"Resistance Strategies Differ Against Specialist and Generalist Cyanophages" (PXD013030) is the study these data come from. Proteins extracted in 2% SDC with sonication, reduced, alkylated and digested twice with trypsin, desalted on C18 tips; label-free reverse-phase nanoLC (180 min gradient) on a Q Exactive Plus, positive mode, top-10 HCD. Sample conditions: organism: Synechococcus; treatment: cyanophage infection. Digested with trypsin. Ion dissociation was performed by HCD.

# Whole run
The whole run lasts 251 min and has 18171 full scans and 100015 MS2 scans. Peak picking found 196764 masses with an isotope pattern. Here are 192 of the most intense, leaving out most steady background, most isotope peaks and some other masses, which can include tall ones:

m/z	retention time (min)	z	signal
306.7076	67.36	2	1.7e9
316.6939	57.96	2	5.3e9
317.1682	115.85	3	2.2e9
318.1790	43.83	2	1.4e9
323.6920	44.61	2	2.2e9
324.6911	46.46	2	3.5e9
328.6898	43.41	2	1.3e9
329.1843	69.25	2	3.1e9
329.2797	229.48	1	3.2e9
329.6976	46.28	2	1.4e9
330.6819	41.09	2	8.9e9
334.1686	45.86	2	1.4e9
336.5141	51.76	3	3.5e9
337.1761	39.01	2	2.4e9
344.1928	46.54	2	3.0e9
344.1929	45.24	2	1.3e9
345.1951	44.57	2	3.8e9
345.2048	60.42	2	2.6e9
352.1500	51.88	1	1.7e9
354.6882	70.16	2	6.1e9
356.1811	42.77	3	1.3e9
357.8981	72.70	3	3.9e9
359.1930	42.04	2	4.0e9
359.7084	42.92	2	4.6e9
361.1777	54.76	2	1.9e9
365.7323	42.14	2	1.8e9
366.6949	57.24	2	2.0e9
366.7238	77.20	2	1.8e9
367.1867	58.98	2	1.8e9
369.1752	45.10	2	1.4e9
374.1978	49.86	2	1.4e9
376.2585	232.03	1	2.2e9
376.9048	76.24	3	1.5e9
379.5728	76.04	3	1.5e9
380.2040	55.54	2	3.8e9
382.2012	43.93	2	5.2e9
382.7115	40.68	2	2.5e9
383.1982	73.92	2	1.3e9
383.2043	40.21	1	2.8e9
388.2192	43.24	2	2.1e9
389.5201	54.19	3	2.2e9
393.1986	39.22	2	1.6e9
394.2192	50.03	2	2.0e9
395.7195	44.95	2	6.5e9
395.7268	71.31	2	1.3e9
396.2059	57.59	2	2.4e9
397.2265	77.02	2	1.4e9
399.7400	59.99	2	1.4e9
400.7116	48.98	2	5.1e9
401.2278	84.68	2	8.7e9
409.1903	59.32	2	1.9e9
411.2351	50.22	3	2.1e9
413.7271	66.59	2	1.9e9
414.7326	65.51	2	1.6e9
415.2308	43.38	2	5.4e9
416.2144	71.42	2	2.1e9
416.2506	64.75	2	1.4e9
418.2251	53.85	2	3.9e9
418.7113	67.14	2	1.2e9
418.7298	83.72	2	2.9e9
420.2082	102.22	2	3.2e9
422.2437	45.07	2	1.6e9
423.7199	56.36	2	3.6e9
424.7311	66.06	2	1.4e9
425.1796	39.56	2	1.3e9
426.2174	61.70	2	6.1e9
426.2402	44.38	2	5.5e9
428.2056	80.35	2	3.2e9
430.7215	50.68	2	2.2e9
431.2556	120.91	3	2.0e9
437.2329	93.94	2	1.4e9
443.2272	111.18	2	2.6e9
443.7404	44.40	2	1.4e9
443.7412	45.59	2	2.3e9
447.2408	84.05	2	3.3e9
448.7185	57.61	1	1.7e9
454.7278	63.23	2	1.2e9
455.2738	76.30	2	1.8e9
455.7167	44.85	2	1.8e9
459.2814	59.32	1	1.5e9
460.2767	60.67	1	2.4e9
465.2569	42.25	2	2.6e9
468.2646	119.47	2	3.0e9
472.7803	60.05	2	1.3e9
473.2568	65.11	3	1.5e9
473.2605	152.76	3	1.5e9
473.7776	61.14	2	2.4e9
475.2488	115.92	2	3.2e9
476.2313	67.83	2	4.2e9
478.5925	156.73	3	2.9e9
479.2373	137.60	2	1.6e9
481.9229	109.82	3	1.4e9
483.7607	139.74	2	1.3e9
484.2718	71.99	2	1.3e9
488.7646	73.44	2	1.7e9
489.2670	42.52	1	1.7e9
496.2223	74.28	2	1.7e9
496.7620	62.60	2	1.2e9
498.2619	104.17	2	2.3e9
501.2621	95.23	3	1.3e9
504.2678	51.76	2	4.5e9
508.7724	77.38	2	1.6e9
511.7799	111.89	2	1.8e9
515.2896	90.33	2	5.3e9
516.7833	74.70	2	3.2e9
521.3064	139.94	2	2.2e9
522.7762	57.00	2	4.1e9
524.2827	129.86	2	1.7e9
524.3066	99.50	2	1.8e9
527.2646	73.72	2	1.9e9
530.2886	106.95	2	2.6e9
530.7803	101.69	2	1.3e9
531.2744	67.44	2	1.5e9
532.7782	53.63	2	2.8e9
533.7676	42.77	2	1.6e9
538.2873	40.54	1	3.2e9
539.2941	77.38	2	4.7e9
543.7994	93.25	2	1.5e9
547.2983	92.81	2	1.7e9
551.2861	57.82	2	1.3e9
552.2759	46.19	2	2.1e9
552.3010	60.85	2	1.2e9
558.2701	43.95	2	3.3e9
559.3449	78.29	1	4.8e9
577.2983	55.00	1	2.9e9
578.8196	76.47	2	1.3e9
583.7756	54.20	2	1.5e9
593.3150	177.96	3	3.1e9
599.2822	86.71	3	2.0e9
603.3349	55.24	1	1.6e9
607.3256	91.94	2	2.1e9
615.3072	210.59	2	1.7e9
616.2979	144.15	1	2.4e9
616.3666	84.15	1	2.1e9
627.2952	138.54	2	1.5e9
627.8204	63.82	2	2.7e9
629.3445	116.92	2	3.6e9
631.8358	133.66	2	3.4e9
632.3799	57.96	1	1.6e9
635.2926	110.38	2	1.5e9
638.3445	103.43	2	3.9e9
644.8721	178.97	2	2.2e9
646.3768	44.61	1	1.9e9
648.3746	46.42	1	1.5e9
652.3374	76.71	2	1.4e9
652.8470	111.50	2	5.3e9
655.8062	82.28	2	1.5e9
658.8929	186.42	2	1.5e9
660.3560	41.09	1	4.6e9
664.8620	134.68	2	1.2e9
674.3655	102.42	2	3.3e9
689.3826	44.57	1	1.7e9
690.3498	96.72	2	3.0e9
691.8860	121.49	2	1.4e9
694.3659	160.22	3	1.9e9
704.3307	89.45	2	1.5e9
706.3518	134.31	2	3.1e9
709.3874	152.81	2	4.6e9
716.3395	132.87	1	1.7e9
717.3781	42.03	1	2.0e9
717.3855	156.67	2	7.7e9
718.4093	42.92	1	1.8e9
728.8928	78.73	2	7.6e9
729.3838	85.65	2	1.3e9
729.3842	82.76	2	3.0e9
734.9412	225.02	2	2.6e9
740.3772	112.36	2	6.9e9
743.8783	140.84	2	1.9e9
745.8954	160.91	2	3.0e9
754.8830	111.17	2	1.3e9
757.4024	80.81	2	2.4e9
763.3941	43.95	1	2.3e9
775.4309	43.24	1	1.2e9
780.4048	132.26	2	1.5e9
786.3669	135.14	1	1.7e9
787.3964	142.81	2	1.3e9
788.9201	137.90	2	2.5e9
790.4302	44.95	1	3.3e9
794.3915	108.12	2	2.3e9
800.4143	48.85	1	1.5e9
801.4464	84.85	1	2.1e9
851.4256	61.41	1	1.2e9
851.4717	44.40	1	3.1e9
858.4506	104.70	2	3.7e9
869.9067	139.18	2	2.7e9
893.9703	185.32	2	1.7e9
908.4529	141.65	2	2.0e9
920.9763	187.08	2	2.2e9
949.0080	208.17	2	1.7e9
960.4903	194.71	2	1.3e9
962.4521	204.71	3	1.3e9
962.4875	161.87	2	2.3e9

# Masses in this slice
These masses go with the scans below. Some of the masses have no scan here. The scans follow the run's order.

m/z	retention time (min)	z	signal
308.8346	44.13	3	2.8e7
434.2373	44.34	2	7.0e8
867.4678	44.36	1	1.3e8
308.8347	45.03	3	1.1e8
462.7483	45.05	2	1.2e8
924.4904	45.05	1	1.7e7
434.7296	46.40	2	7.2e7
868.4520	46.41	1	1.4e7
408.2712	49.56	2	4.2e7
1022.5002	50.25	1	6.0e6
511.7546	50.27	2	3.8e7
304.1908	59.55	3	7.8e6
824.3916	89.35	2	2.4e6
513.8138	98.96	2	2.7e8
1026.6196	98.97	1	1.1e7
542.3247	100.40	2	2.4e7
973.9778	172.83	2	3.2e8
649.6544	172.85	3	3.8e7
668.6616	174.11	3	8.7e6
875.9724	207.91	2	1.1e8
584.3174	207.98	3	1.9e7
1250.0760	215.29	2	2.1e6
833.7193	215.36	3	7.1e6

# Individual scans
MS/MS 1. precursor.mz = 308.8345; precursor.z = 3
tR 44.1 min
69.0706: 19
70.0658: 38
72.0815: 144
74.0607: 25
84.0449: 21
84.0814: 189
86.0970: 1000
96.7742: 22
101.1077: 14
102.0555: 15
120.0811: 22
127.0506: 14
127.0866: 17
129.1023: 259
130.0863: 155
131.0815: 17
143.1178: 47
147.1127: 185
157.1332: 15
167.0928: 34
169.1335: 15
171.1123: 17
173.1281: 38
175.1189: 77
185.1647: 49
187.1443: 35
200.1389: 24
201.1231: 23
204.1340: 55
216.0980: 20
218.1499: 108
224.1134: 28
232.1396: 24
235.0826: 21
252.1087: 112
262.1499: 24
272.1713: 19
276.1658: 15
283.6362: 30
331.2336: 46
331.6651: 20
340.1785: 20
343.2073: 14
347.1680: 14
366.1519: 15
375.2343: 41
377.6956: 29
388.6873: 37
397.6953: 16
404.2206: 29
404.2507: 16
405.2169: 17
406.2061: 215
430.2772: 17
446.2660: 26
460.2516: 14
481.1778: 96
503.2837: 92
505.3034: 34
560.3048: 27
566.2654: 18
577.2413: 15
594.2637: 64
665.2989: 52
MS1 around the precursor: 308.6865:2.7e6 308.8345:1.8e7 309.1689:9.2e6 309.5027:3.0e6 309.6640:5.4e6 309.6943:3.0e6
What each peak is:
- 147.1127: y1
- 74.0607: y1^2
- 218.1499: y2
- 331.2336: y3
- 560.3048: y5
- 377.6956: y6^2
- 406.2061: y7^2
- 171.1123: b2
- 594.2637: b5
- 129.1023: y1-18
- 130.0863: y1-17
- 200.1389: y2-18
- 201.1231: y2-17
- 397.6953: y7-17^2
- 577.2413: b5-17
- 143.1178: a2
- 566.2654: a5
- 224.1134: GH(cam)-28 internal
- 252.1087: GH(cam) internal
- 366.1519: GH(cam)N internal
- 481.1778: GH(cam)ND internal
- 84.0814: imm K-17
- 86.0970: imm L/I
- 101.1077: imm K
Sequence: LGH(cam)NDLAK
Confidence: low, 60%
Lower-ranked matches: (cam)-LGHNDLAK, very low, 10%; LGHND(cam)LAK, very low, 5%; another sequence or form, very low, 25%
The fragments leave the site open.

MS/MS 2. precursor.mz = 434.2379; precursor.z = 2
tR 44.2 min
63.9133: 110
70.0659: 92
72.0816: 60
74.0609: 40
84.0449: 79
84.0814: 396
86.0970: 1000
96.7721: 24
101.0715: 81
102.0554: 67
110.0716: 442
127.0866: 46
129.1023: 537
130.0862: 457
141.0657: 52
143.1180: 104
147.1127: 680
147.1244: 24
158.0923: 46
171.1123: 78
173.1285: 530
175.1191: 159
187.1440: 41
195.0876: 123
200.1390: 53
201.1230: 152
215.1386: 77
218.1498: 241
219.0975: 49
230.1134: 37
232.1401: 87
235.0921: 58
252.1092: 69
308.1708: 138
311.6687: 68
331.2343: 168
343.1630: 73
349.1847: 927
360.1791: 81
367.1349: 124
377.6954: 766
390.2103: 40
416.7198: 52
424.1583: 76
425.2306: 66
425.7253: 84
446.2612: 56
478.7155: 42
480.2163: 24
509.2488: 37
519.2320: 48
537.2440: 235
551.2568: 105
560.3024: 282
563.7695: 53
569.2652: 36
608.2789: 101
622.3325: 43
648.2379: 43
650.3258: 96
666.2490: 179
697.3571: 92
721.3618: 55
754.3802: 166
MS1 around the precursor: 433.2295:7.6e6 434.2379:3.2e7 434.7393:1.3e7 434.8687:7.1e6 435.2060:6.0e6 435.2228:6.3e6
What each peak is:
- 147.1127: y1
- 218.1498: y2
- 331.2343: y3
- 446.2612: y4
- 560.3024: y5
- 697.3571: y6
- 349.1847: y6^2
- 754.3802: y7
- 377.6954: y7^2
- 171.1123: b2
- 308.1708: b3
- 537.2440: b5
- 650.3258: b6
- 721.3618: b7
- 129.1023: y1-18
- 130.0862: y1-17
- 200.1390: y2-18
- 201.1230: y2-17
- 519.2320: b5-18
- 143.1180: a2
- 509.2488: a5
- 622.3325: a6
- 425.2306: prec-18^2
- 425.7253: prec-17^2
- 195.0876: GH internal
- 252.1092: HN internal
- 343.1630: NDL internal
- 367.1349: HND internal
- 424.1583: GHND internal
- 480.2163: HNDL internal
- 84.0814: imm K-17
- 86.0970: imm L/I
- 110.0716: imm H
Sequence: LGHNDLAK
Confidence: very high, 99%

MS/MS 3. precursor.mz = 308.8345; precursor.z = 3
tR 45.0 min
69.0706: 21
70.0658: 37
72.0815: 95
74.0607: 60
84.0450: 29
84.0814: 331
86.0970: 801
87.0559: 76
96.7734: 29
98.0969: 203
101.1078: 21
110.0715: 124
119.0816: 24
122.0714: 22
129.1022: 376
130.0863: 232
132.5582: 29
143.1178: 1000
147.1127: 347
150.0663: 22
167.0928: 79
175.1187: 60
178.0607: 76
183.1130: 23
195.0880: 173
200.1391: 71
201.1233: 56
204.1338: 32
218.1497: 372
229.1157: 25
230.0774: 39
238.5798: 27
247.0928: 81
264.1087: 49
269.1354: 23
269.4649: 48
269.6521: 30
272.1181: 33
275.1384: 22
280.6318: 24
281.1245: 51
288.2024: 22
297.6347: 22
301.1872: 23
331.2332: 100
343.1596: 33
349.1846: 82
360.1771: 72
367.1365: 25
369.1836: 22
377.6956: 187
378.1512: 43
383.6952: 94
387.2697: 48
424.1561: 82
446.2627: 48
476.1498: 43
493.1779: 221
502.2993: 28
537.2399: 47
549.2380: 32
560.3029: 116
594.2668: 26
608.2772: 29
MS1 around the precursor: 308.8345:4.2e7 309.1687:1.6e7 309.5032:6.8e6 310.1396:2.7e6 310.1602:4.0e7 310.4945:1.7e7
Relative to scan 2, this peptide measures about 57.02 Da heavier. The peaks in common include that scan's y1, y2, y3, y4, y5, y6^2 and y7^2. Moved by the same mass: that scan's b5 to 594.2668.
What each peak is:
- 147.1127: y1
- 74.0607: y1^2
- 218.1497: y2
- 331.2332: y3
- 446.2627: y4
- 560.3029: y5
- 349.1846: y6^2
- 377.6956: y7^2
- 594.2668: b5
- 297.6347: b5^2
- 129.1022: y1-18
- 130.0863: y1-17
- 201.1233: y2-17
- 369.1836: y7-17^2
- 143.1178: a1
- 200.1391: a2
- 167.0928: GH-28 internal
- 195.0880: GH internal
- 229.1157: DL internal
- 230.0774: ND internal
- 343.1596: NDL internal
- 367.1365: HND internal
- 424.1561: GHND internal
- 84.0814: imm K-17
- 86.0970: imm L/I
- 87.0559: imm N
- 101.1078: imm K
- 110.0715: imm H
Sequence: (cam)-LGHNDLAK
Confidence: high, 85%
Lower-ranked matches: another sequence or form, very low, 15%

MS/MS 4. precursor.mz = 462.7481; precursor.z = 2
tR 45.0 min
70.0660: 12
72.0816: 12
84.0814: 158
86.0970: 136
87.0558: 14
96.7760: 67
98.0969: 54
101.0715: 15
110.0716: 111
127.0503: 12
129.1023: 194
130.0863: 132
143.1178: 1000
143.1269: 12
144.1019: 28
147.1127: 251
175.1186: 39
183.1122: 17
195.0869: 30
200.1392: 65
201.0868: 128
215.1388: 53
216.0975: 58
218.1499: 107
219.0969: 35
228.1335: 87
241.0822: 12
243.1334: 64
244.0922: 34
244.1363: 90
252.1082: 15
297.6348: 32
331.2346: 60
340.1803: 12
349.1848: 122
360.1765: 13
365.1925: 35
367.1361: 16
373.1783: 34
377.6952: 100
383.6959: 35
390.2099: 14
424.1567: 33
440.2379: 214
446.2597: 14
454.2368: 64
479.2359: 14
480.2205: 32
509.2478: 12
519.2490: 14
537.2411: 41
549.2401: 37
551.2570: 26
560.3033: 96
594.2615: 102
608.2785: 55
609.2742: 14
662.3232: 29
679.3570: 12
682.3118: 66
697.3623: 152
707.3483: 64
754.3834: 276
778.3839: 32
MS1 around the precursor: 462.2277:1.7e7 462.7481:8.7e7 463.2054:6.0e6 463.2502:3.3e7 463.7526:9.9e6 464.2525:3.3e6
The same neutral mass as scan 3, in a different charge state and at about the same time. Shared peaks include scan 3's b5^2, y1, y2, y3, y4, y5, y6^2 and y7^2.
What each peak is:
- 147.1127: y1
- 218.1499: y2
- 331.2346: y3
- 446.2597: y4
- 560.3033: y5
- 697.3623: y6
- 349.1848: y6^2
- 754.3834: y7
- 377.6952: y7^2
- 228.1335: b2
- 365.1925: b3
- 479.2359: b4
- 594.2615: b5
- 297.6348: b5^2
- 707.3483: b6
- 778.3839: b7
- 129.1023: y1-18
- 130.0863: y1-17
- 679.3570: y6-18
- 340.1803: y6-18^2
- 143.1178: a1
- 200.1392: a2
- 454.2368: prec-17^2
- 195.0869: GH internal
- 252.1082: HN internal
- 367.1361: HND internal
- 424.1567: GHND internal
- 480.2205: HNDL internal
- 84.0814: imm K-17
- 86.0970: imm L/I
- 87.0558: imm N
- 110.0716: imm H
Sequence: (cam)-LGHNDLAK
Confidence: high, 85%
Lower-ranked matches: another sequence or form, very low, 15%

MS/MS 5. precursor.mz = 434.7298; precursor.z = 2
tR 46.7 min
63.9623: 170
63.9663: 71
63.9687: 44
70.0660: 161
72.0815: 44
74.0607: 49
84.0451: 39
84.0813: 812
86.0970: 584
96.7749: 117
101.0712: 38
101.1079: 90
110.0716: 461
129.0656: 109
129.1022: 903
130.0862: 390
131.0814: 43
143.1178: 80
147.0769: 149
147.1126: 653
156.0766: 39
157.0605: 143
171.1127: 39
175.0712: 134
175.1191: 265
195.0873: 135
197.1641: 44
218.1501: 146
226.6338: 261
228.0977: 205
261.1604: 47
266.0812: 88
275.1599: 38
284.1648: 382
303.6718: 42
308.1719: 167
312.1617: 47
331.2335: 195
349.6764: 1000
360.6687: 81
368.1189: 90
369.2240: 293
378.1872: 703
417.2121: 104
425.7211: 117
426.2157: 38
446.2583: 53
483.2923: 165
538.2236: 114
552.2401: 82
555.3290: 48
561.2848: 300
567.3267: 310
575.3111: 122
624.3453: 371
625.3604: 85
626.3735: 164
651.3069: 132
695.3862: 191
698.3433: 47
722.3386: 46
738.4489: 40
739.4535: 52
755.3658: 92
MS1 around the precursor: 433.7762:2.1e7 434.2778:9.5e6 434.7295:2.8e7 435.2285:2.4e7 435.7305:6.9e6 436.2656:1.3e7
Compared with scan 2, the neutral mass is about 0.98 Da heavier. The peaks in common include scan 2's b2, b3, y1, y2, y3 and y4. Moved by the same mass: that scan's b5 to 538.2236, b6 to 651.3069, b7 to 722.3386, y5 to 561.2848, y6 to 698.3433.
What each peak is:
- 147.1126: y1
- 218.1501: y2
- 331.2335: y3
- 446.2583: y4
- 561.2848: y5
- 698.3433: y6
- 349.6764: y6^2
- 755.3658: y7
- 378.1872: y7^2
- 171.1127: b2
- 308.1719: b3
- 538.2236: b5
- 651.3069: b6
- 722.3386: b7
- 129.1022: y1-18
- 130.0862: y1-17
- 143.1178: a2
- 425.7211: prec-18^2
- 426.2157: prec-17^2
- 195.0873: GH internal
- 368.1189: HN(deam)D internal
- 84.0813: imm K-17
- 86.0970: imm L/I
- 101.1079: imm K
- 110.0716: imm H
Sequence: LGHN(deam)DLAK
Confidence: very high, 99%

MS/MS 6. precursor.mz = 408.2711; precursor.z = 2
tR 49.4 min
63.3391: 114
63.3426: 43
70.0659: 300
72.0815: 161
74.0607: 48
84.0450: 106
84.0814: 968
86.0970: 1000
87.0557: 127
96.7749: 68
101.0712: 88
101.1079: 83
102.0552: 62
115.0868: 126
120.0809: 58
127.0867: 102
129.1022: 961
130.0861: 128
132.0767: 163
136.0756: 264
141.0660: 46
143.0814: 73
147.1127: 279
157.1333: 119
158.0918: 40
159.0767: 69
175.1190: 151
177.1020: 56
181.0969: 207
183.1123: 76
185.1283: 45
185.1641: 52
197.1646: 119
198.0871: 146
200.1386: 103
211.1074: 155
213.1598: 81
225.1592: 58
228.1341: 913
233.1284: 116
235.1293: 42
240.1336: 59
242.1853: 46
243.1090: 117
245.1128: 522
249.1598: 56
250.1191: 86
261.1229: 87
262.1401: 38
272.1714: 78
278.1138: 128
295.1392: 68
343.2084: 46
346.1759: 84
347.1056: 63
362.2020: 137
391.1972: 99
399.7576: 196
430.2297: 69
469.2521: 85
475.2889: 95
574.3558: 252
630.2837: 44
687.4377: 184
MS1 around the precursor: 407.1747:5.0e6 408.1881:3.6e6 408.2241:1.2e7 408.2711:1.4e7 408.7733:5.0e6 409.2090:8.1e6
What each peak is:
- 147.1127: y1
- 362.2020: y3
- 475.2889: y4
- 574.3558: y5
- 687.4377: y6
- 242.1853: b2
- 129.1022: y1-18
- 130.0861: y1-17
- 225.1592: b2-17
- 101.1079: a1
- 399.7576: prec-17^2
- 72.0815: imm V
- 84.0450: imm Q-17
- 84.0814: imm K-17
- 86.0970: imm L/I
- 101.0712: imm Q
Sequence: KLVLSQK
Confidence: very high, 99%

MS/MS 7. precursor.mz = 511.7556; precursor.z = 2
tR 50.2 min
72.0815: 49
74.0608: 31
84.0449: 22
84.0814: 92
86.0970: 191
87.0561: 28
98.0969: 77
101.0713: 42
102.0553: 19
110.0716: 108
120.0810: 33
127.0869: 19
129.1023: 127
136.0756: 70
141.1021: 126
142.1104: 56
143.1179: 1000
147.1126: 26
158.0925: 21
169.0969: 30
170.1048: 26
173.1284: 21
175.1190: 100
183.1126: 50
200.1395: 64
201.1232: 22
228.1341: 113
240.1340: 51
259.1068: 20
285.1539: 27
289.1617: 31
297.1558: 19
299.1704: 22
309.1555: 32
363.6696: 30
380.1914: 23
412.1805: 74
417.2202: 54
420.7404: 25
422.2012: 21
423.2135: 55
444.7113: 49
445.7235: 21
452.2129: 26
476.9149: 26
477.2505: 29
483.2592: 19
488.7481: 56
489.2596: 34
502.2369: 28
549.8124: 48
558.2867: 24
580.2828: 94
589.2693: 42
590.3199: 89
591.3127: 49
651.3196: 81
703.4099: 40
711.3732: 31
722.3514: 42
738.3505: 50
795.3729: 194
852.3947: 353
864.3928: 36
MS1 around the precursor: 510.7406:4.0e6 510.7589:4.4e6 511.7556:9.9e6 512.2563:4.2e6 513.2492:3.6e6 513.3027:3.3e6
What each peak is:
- 175.1190: y1
- 289.1617: y2
- 417.2202: y3
- 580.2828: y4
- 651.3196: y5
- 738.3505: y6
- 795.3729: y7
- 852.3947: y8
- 228.1341: b2
- 285.1539: b3
- 158.0925: y1-17
- 143.1179: a1
- 200.1395: a2
- 84.0449: imm Q-17
- 86.0970: imm L/I
- 87.0561: imm N
- 101.0713: imm Q
- 136.0756: imm Y
Sequence: (cam)-LGGSAYQNR
Confidence: high, 85%
Lower-ranked matches: another sequence or form, very low, 15%

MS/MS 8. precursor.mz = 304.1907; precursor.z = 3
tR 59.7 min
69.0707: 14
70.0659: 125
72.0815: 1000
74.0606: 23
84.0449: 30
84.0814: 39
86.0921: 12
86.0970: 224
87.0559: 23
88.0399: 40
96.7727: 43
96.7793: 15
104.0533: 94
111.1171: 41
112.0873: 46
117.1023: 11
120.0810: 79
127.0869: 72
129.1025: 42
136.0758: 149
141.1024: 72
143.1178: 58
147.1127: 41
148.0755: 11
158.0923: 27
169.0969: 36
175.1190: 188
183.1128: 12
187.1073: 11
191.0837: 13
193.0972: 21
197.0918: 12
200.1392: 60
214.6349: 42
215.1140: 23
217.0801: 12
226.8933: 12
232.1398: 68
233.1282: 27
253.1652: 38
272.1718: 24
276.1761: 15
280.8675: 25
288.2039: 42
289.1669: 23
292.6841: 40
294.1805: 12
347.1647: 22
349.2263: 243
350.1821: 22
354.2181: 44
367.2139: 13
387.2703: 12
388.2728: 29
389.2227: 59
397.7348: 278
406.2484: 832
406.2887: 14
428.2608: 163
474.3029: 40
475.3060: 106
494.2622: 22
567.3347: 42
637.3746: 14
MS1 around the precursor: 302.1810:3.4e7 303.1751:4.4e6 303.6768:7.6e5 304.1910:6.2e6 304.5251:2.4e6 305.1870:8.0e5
What each peak is:
- 175.1190: y1
- 232.1398: y2
- 428.2608: y4
- 214.6349: y4^2
- 292.6841: y5^2
- 349.2263: y6^2
- 406.2484: y7^2
- 158.0923: y1-17
- 215.1140: y2-17
- 567.3347: y5-17
- 397.7348: y7-17^2
- 197.0918: b2-17
- 70.0659: imm P
- 72.0815: imm V
- 86.0970: imm L/I
- 87.0559: imm N
- 112.0873: imm R-17
Sequence: VNLRPVGR
Confidence: very high, 99%

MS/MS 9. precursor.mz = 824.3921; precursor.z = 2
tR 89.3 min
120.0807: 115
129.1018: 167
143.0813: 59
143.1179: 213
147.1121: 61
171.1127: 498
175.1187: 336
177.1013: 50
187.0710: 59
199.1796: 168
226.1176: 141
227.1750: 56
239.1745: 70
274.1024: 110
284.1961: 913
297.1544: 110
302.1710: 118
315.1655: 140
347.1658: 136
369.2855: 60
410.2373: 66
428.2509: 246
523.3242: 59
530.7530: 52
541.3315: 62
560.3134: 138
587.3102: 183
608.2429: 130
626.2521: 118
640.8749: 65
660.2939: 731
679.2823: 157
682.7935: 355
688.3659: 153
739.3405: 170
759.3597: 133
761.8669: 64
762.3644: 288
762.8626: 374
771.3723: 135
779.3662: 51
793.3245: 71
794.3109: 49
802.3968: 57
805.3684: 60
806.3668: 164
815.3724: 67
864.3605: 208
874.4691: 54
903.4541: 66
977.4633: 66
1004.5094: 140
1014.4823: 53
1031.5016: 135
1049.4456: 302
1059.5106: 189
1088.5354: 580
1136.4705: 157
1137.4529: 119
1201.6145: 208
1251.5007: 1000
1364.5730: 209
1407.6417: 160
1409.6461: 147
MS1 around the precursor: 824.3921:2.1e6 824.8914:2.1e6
What each peak is:
- 175.1187: y1
- 347.1658: y3
- 608.2429: y5
- 679.2823: y6
- 793.3245: y7
- 864.3605: y8
- 1049.4456: y10
- 1136.4705: y11
- 1251.5007: y12
- 626.2521: y12^2
- 1364.5730: y13
- 682.7935: y13^2
- 739.3405: y14^2
- 171.1127: b2
- 284.1961: b3
- 143.1179: a2
- 199.1796: LI-28 internal
- 227.1750: LI internal
- 274.1024: TGD internal
Sequence: AVLIN(deam)SGQANAC(cam)TGDR
Confidence: very high, 99%

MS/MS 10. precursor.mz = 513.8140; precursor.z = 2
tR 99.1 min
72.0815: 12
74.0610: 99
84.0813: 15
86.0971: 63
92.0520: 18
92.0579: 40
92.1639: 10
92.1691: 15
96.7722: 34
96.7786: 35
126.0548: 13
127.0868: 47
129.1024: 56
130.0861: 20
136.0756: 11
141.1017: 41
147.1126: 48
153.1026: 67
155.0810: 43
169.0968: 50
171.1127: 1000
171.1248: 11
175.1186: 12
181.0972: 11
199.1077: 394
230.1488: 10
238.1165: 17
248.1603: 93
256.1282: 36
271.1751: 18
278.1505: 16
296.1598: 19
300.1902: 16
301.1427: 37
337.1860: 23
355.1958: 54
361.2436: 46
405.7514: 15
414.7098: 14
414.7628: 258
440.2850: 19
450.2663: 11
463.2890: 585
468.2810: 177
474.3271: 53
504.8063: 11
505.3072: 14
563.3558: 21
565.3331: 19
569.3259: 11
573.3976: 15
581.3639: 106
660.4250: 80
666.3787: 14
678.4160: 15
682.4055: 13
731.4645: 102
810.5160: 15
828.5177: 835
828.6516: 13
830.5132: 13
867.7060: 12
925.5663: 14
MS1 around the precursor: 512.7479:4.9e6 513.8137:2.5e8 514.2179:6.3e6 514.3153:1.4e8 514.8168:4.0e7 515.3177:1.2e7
What each peak is:
- 147.1126: y1
- 248.1603: y2
- 361.2436: y3
- 474.3271: y4
- 573.3976: y5
- 660.4250: y6
- 731.4645: y7
- 828.5177: y8
- 414.7628: y8^2
- 925.5663: y9
- 463.2890: y9^2
- 199.1077: b2
- 296.1598: b3
- 666.3787: b7
- 129.1024: y1-18
- 130.0861: y1-17
- 230.1488: y2-18
- 181.0972: b2-18
- 278.1505: b3-18
- 74.0610: a1
- 171.1127: a2
- 504.8063: prec-18^2
- 141.1017: PA-28 internal
- 169.0968: PA internal
- 238.1165: PAS-18 internal
- 256.1282: PAS internal
- 300.1902: SVL internal
- 355.1958: PASV internal
- 468.2810: PASVL internal
- 565.3331: PPASVL internal
- 581.3639: PASVLI internal
- 72.0815: imm V
- 84.0813: imm K-17
- 86.0971: imm L/I
Sequence: TPPASVLITK
Confidence: very high, 99%

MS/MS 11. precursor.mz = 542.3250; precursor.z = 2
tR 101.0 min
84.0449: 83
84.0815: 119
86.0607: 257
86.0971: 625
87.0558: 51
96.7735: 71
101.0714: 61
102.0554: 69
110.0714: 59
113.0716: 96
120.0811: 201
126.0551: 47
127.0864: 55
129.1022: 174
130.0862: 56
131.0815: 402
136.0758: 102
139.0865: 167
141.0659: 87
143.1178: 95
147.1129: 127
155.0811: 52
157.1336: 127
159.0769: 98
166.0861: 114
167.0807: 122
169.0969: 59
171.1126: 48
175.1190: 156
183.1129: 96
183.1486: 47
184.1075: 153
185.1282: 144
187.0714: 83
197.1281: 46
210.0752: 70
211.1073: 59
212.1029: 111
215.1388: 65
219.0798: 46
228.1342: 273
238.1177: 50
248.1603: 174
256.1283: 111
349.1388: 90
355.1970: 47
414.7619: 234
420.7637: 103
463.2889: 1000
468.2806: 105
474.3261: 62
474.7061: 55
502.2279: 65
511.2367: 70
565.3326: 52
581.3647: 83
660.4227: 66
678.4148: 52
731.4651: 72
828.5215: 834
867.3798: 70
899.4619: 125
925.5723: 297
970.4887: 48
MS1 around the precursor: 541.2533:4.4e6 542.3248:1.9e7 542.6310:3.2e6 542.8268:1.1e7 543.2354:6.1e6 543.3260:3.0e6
Compared with scan 10, this peptide measures about 57.02 Da heavier. Shared peaks include scan 10's y2, y4, y6, y7, y8, y8^2, y9 and y9^2. Moved by the same mass: that scan's b2 to 256.1283.
What each peak is:
- 147.1129: y1
- 248.1603: y2
- 474.3261: y4
- 660.4227: y6
- 731.4651: y7
- 828.5215: y8
- 414.7619: y8^2
- 925.5723: y9
- 463.2889: y9^2
- 159.0769: b1
- 256.1283: b2
- 129.1022: y1-18
- 130.0862: y1-17
- 238.1177: b2-18
- 131.0815: a1
- 228.1342: a2
- 169.0969: PA internal
- 197.1281: IT-18 internal
- 215.1388: IT internal
- 355.1970: PASV internal
- 468.2806: PASVL internal
- 565.3326: PPASVL internal
- 581.3647: PASVLI internal
- 84.0815: imm K-17
- 86.0971: imm L/I
Sequence: (cam)-TPPASVLITK
Confidence: high, 85%
Lower-ranked matches: another sequence or form, very low, 15%

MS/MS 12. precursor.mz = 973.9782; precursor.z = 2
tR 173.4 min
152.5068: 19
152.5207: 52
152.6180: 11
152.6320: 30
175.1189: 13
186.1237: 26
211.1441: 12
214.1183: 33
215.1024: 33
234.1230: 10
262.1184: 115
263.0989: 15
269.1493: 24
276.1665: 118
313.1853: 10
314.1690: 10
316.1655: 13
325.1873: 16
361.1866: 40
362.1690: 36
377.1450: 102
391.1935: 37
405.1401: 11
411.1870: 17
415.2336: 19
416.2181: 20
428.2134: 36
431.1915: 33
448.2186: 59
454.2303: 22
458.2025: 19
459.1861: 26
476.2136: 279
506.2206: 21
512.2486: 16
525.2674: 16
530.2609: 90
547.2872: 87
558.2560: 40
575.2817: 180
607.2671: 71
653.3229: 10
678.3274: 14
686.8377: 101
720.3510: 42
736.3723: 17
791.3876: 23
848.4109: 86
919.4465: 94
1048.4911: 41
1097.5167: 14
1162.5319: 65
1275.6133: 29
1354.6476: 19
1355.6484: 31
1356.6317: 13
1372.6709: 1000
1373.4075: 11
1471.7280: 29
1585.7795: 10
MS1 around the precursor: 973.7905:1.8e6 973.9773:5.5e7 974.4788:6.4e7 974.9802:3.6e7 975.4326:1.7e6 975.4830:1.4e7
What each peak is:
- 175.1189: y1
- 276.1665: y2
- 391.1935: y3
- 506.2206: y4
- 607.2671: y5
- 720.3510: y6
- 791.3876: y7
- 848.4109: y8
- 919.4465: y9
- 1048.4911: y10
- 1162.5319: y11
- 1275.6133: y12
- 1372.6709: y13
- 686.8377: y13^2
- 1471.7280: y14
- 736.3723: y14^2
- 1585.7795: y15
- 215.1024: b2
- 362.1690: b3
- 476.2136: b4
- 575.2817: b5
- 1354.6476: y13-18
- 1355.6484: y13-17
- 678.3274: y13-17^2
- 458.2025: b4-18
- 459.1861: b4-17
- 558.2560: b5-17
- 448.2186: a4
- 547.2872: a5
- 186.1237: NV-28 internal
- 211.1441: PL internal
- 214.1183: NV internal
- 234.1230: FN-28 internal
- 262.1184: FN internal
- 313.1853: AGAI internal
- 325.1873: PLN internal
- 361.1866: FNV internal
- 377.1450: DFN internal
- 428.2134: LNEA internal
- 454.2303: PLNE internal
- 525.2674: PLNEA internal
Sequence: VDFNVPLNEAGAITDDTR
Confidence: very high, 99%

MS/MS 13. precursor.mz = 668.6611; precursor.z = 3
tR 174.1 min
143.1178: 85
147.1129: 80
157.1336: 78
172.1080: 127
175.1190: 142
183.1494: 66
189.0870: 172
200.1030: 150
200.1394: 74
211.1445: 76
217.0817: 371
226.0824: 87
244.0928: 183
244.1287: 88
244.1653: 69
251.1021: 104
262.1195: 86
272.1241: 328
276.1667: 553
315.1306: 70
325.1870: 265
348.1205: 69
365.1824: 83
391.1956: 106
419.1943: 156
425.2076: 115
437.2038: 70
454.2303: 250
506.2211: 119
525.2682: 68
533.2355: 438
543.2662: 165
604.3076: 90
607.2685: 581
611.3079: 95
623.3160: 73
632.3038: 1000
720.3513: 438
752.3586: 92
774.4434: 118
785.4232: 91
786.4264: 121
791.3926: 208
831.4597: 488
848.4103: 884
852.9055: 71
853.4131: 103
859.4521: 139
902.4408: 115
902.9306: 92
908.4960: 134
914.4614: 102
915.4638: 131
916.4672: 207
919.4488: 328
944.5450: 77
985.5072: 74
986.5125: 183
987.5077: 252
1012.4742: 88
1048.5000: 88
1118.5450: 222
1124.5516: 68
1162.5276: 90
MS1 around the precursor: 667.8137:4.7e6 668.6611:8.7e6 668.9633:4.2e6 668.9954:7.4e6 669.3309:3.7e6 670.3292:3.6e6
Relative to scan 12, the neutral mass is about 57.02 Da heavier. Shared peaks include that scan's y4, y5, y6, y7, y8, y9, y10 and y11. Shifted by that mass: that scan's b2 to 272.1241, b3 to 419.1943, b4 to 533.2355, b5 to 632.3038.
What each peak is:
- 175.1190: y1
- 276.1667: y2
- 391.1956: y3
- 506.2211: y4
- 607.2685: y5
- 720.3513: y6
- 791.3926: y7
- 848.4103: y8
- 919.4488: y9
- 1048.5000: y10
- 1162.5276: y11
- 272.1241: b2
- 419.1943: b3
- 533.2355: b4
- 632.3038: b5
- 244.1287: a2
- 604.3076: a5
- 183.1494: PL-28 internal
- 189.0870: TD-28 internal
- 200.1030: AGA internal
- 211.1445: PL internal
- 217.0817: TD internal
- 226.0824: NE-18 internal
- 244.0928: NE internal
- 262.1195: FN internal
- 315.1306: NEA internal
- 325.1870: PLN internal
- 454.2303: PLNE internal
- 525.2682: PLNEA internal
Sequence: (cam)-VDFNVPLNEAGAITDDTR
Confidence: moderate, 70%
Lower-ranked matches: another sequence or form, very low, 30%

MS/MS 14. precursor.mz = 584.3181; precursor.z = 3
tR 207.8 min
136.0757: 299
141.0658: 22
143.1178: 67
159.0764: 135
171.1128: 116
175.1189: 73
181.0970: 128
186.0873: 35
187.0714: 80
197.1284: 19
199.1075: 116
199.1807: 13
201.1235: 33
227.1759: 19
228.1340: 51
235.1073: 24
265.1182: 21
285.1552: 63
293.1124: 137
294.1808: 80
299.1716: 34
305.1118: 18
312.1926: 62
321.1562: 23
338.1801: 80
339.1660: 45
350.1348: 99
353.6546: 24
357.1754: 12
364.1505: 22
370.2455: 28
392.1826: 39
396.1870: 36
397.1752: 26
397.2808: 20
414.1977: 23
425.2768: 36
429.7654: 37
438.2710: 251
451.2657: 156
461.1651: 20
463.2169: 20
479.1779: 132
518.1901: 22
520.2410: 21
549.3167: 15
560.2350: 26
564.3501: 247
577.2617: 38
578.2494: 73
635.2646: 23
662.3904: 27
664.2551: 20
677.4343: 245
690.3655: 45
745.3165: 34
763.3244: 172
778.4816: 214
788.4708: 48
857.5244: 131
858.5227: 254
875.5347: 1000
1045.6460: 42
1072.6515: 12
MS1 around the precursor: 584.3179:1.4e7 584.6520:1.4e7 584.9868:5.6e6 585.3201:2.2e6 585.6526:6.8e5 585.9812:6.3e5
What each peak is:
- 175.1189: y1
- 338.1801: y2
- 451.2657: y3
- 564.3501: y4
- 677.4343: y5
- 778.4816: y6
- 875.5347: y7
- 438.2710: y7^2
- 1045.6460: y9
- 187.0714: b2
- 350.1348: b3
- 479.1779: b4
- 578.2494: b5
- 763.3244: b7
- 321.1562: y2-17
- 857.5244: y7-18
- 461.1651: b4-18
- 560.2350: b5-18
- 745.3165: b7-18
- 159.0764: a2
- 143.1178: GI-28 internal
- 171.1128: GI internal
- 181.0970: PT-18 internal
- 186.0873: QG internal
- 199.1075: PT internal
- 199.1807: LI-28 internal
- 227.1759: LI internal
- 228.1340: VQ internal
- 235.1073: AY internal
- 265.1182: YE-28 internal
- 285.1552: VQG internal
- 293.1124: YE internal
- 294.1808: IPT-18 internal
- 299.1716: QGI internal
- 312.1926: IPT internal
- 339.1660: EVQ-18 internal
- 357.1754: EVQ internal
- 364.1505: AYE internal
- 392.1826: YEV internal
- 414.1977: EVQG internal
- 425.2768: IPTL internal
- 463.2169: AYEV internal
- 520.2410: YEVQ internal
- 136.0757: imm Y
Sequence: DAYEVQGIPTLILYR
Confidence: very high, 99%

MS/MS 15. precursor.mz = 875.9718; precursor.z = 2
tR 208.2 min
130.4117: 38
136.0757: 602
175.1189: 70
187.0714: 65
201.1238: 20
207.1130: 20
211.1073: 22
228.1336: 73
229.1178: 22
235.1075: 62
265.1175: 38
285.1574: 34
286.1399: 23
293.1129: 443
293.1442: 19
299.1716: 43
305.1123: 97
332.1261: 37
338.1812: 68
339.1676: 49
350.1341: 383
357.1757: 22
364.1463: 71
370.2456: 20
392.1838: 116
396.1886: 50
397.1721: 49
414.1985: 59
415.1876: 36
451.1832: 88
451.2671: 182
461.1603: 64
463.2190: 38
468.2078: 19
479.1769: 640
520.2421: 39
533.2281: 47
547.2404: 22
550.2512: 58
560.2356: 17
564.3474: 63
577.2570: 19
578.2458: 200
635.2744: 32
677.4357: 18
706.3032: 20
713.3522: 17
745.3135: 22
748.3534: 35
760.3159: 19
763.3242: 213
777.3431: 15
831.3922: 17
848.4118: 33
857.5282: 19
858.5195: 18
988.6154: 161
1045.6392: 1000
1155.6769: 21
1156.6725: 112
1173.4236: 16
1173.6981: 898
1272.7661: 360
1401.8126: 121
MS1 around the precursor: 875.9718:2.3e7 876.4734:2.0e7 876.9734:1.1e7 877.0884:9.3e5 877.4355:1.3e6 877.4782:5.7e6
Same neutral mass as scan 14, at another charge and at about the same time. The peaks in common include scan 14's b5, b7, y1, y2, y3, y4, y5 and y9.
What each peak is:
- 175.1189: y1
- 338.1812: y2
- 451.2671: y3
- 564.3474: y4
- 677.4357: y5
- 988.6154: y8
- 1045.6392: y9
- 1173.6981: y10
- 1272.7661: y11
- 1401.8126: y12
- 187.0714: b2
- 350.1341: b3
- 479.1769: b4
- 578.2458: b5
- 706.3032: b6
- 763.3242: b7
- 857.5282: y7-18
- 1155.6769: y10-18
- 1156.6725: y10-17
- 332.1261: b3-18
- 560.2356: b5-18
- 745.3135: b7-18
- 451.1832: a4
- 550.2512: a5
- 201.1238: EV-28 internal
- 207.1130: AY-28 internal
- 211.1073: EV-18 internal
- 228.1336: VQ internal
- 229.1178: EV internal
- 235.1075: AY internal
- 265.1175: YE-28 internal
- 285.1574: VQG internal
- 293.1129: YE internal
- 299.1716: QGI internal
- 339.1676: EVQ-18 internal
- 357.1757: EVQ internal
- 392.1838: YEV internal
- 414.1985: EVQG internal
- 463.2190: AYEV internal
- 520.2421: YEVQ internal
- 136.0757: imm Y
Sequence: DAYEVQGIPTLILYR
Confidence: very high, 99%

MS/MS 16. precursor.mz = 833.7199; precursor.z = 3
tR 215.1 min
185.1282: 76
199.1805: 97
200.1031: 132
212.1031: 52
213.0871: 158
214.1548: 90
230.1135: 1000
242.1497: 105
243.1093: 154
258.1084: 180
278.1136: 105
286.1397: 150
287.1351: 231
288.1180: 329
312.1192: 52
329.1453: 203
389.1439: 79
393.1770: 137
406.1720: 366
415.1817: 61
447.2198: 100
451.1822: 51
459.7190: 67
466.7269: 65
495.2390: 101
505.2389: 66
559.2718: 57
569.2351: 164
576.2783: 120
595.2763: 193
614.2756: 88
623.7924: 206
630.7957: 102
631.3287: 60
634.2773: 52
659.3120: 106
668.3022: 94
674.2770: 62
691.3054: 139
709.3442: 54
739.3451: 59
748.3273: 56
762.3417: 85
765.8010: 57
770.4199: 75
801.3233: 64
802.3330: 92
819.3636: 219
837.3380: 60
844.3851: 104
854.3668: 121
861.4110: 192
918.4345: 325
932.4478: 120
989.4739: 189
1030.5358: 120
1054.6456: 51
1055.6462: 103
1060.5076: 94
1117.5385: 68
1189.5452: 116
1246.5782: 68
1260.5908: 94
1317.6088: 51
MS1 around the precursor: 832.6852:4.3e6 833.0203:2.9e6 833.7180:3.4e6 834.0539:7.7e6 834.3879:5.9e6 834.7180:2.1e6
What each peak is:
- 287.1351: y3
- 185.1282: b2
- 242.1497: b3
- 634.2773: b6
- 762.3417: b7
- 861.4110: b8
- 932.4478: b9
- 1060.5076: b10
- 1189.5452: b11
- 1260.5908: b12
- 844.3851: b8-17
- 214.1548: a3
Sequence: LAGNYDQVAQEAVDAVYNQYPNG
Confidence: high, 90%

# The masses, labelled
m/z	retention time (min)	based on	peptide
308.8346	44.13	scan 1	LGH(cam)NDLAK (uncertain)
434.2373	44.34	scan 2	LGHNDLAK
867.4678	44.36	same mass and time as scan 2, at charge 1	LGHNDLAK
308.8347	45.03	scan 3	(cam)-LGHNDLAK
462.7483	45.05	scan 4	(cam)-LGHNDLAK
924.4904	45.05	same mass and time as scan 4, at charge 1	(cam)-LGHNDLAK
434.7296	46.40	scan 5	LGHN(deam)DLAK
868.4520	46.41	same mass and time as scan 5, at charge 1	LGHN(deam)DLAK
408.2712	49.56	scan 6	KLVLSQK
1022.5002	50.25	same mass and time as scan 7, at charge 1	(cam)-LGGSAYQNR
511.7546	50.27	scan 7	(cam)-LGGSAYQNR
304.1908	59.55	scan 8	VNLRPVGR
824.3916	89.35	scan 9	AVLIN(deam)SGQANAC(cam)TGDR
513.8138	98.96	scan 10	TPPASVLITK
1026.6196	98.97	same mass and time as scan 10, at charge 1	TPPASVLITK
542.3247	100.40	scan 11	(cam)-TPPASVLITK
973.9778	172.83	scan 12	VDFNVPLNEAGAITDDTR
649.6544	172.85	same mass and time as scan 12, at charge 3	VDFNVPLNEAGAITDDTR
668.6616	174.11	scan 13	(cam)-VDFNVPLNEAGAITDDTR (uncertain)
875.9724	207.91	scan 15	DAYEVQGIPTLILYR
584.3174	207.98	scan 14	DAYEVQGIPTLILYR
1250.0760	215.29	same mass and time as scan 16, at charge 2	LAGNYDQVAQEAVDAVYNQYPNG
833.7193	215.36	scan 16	LAGNYDQVAQEAVDAVYNQYPNG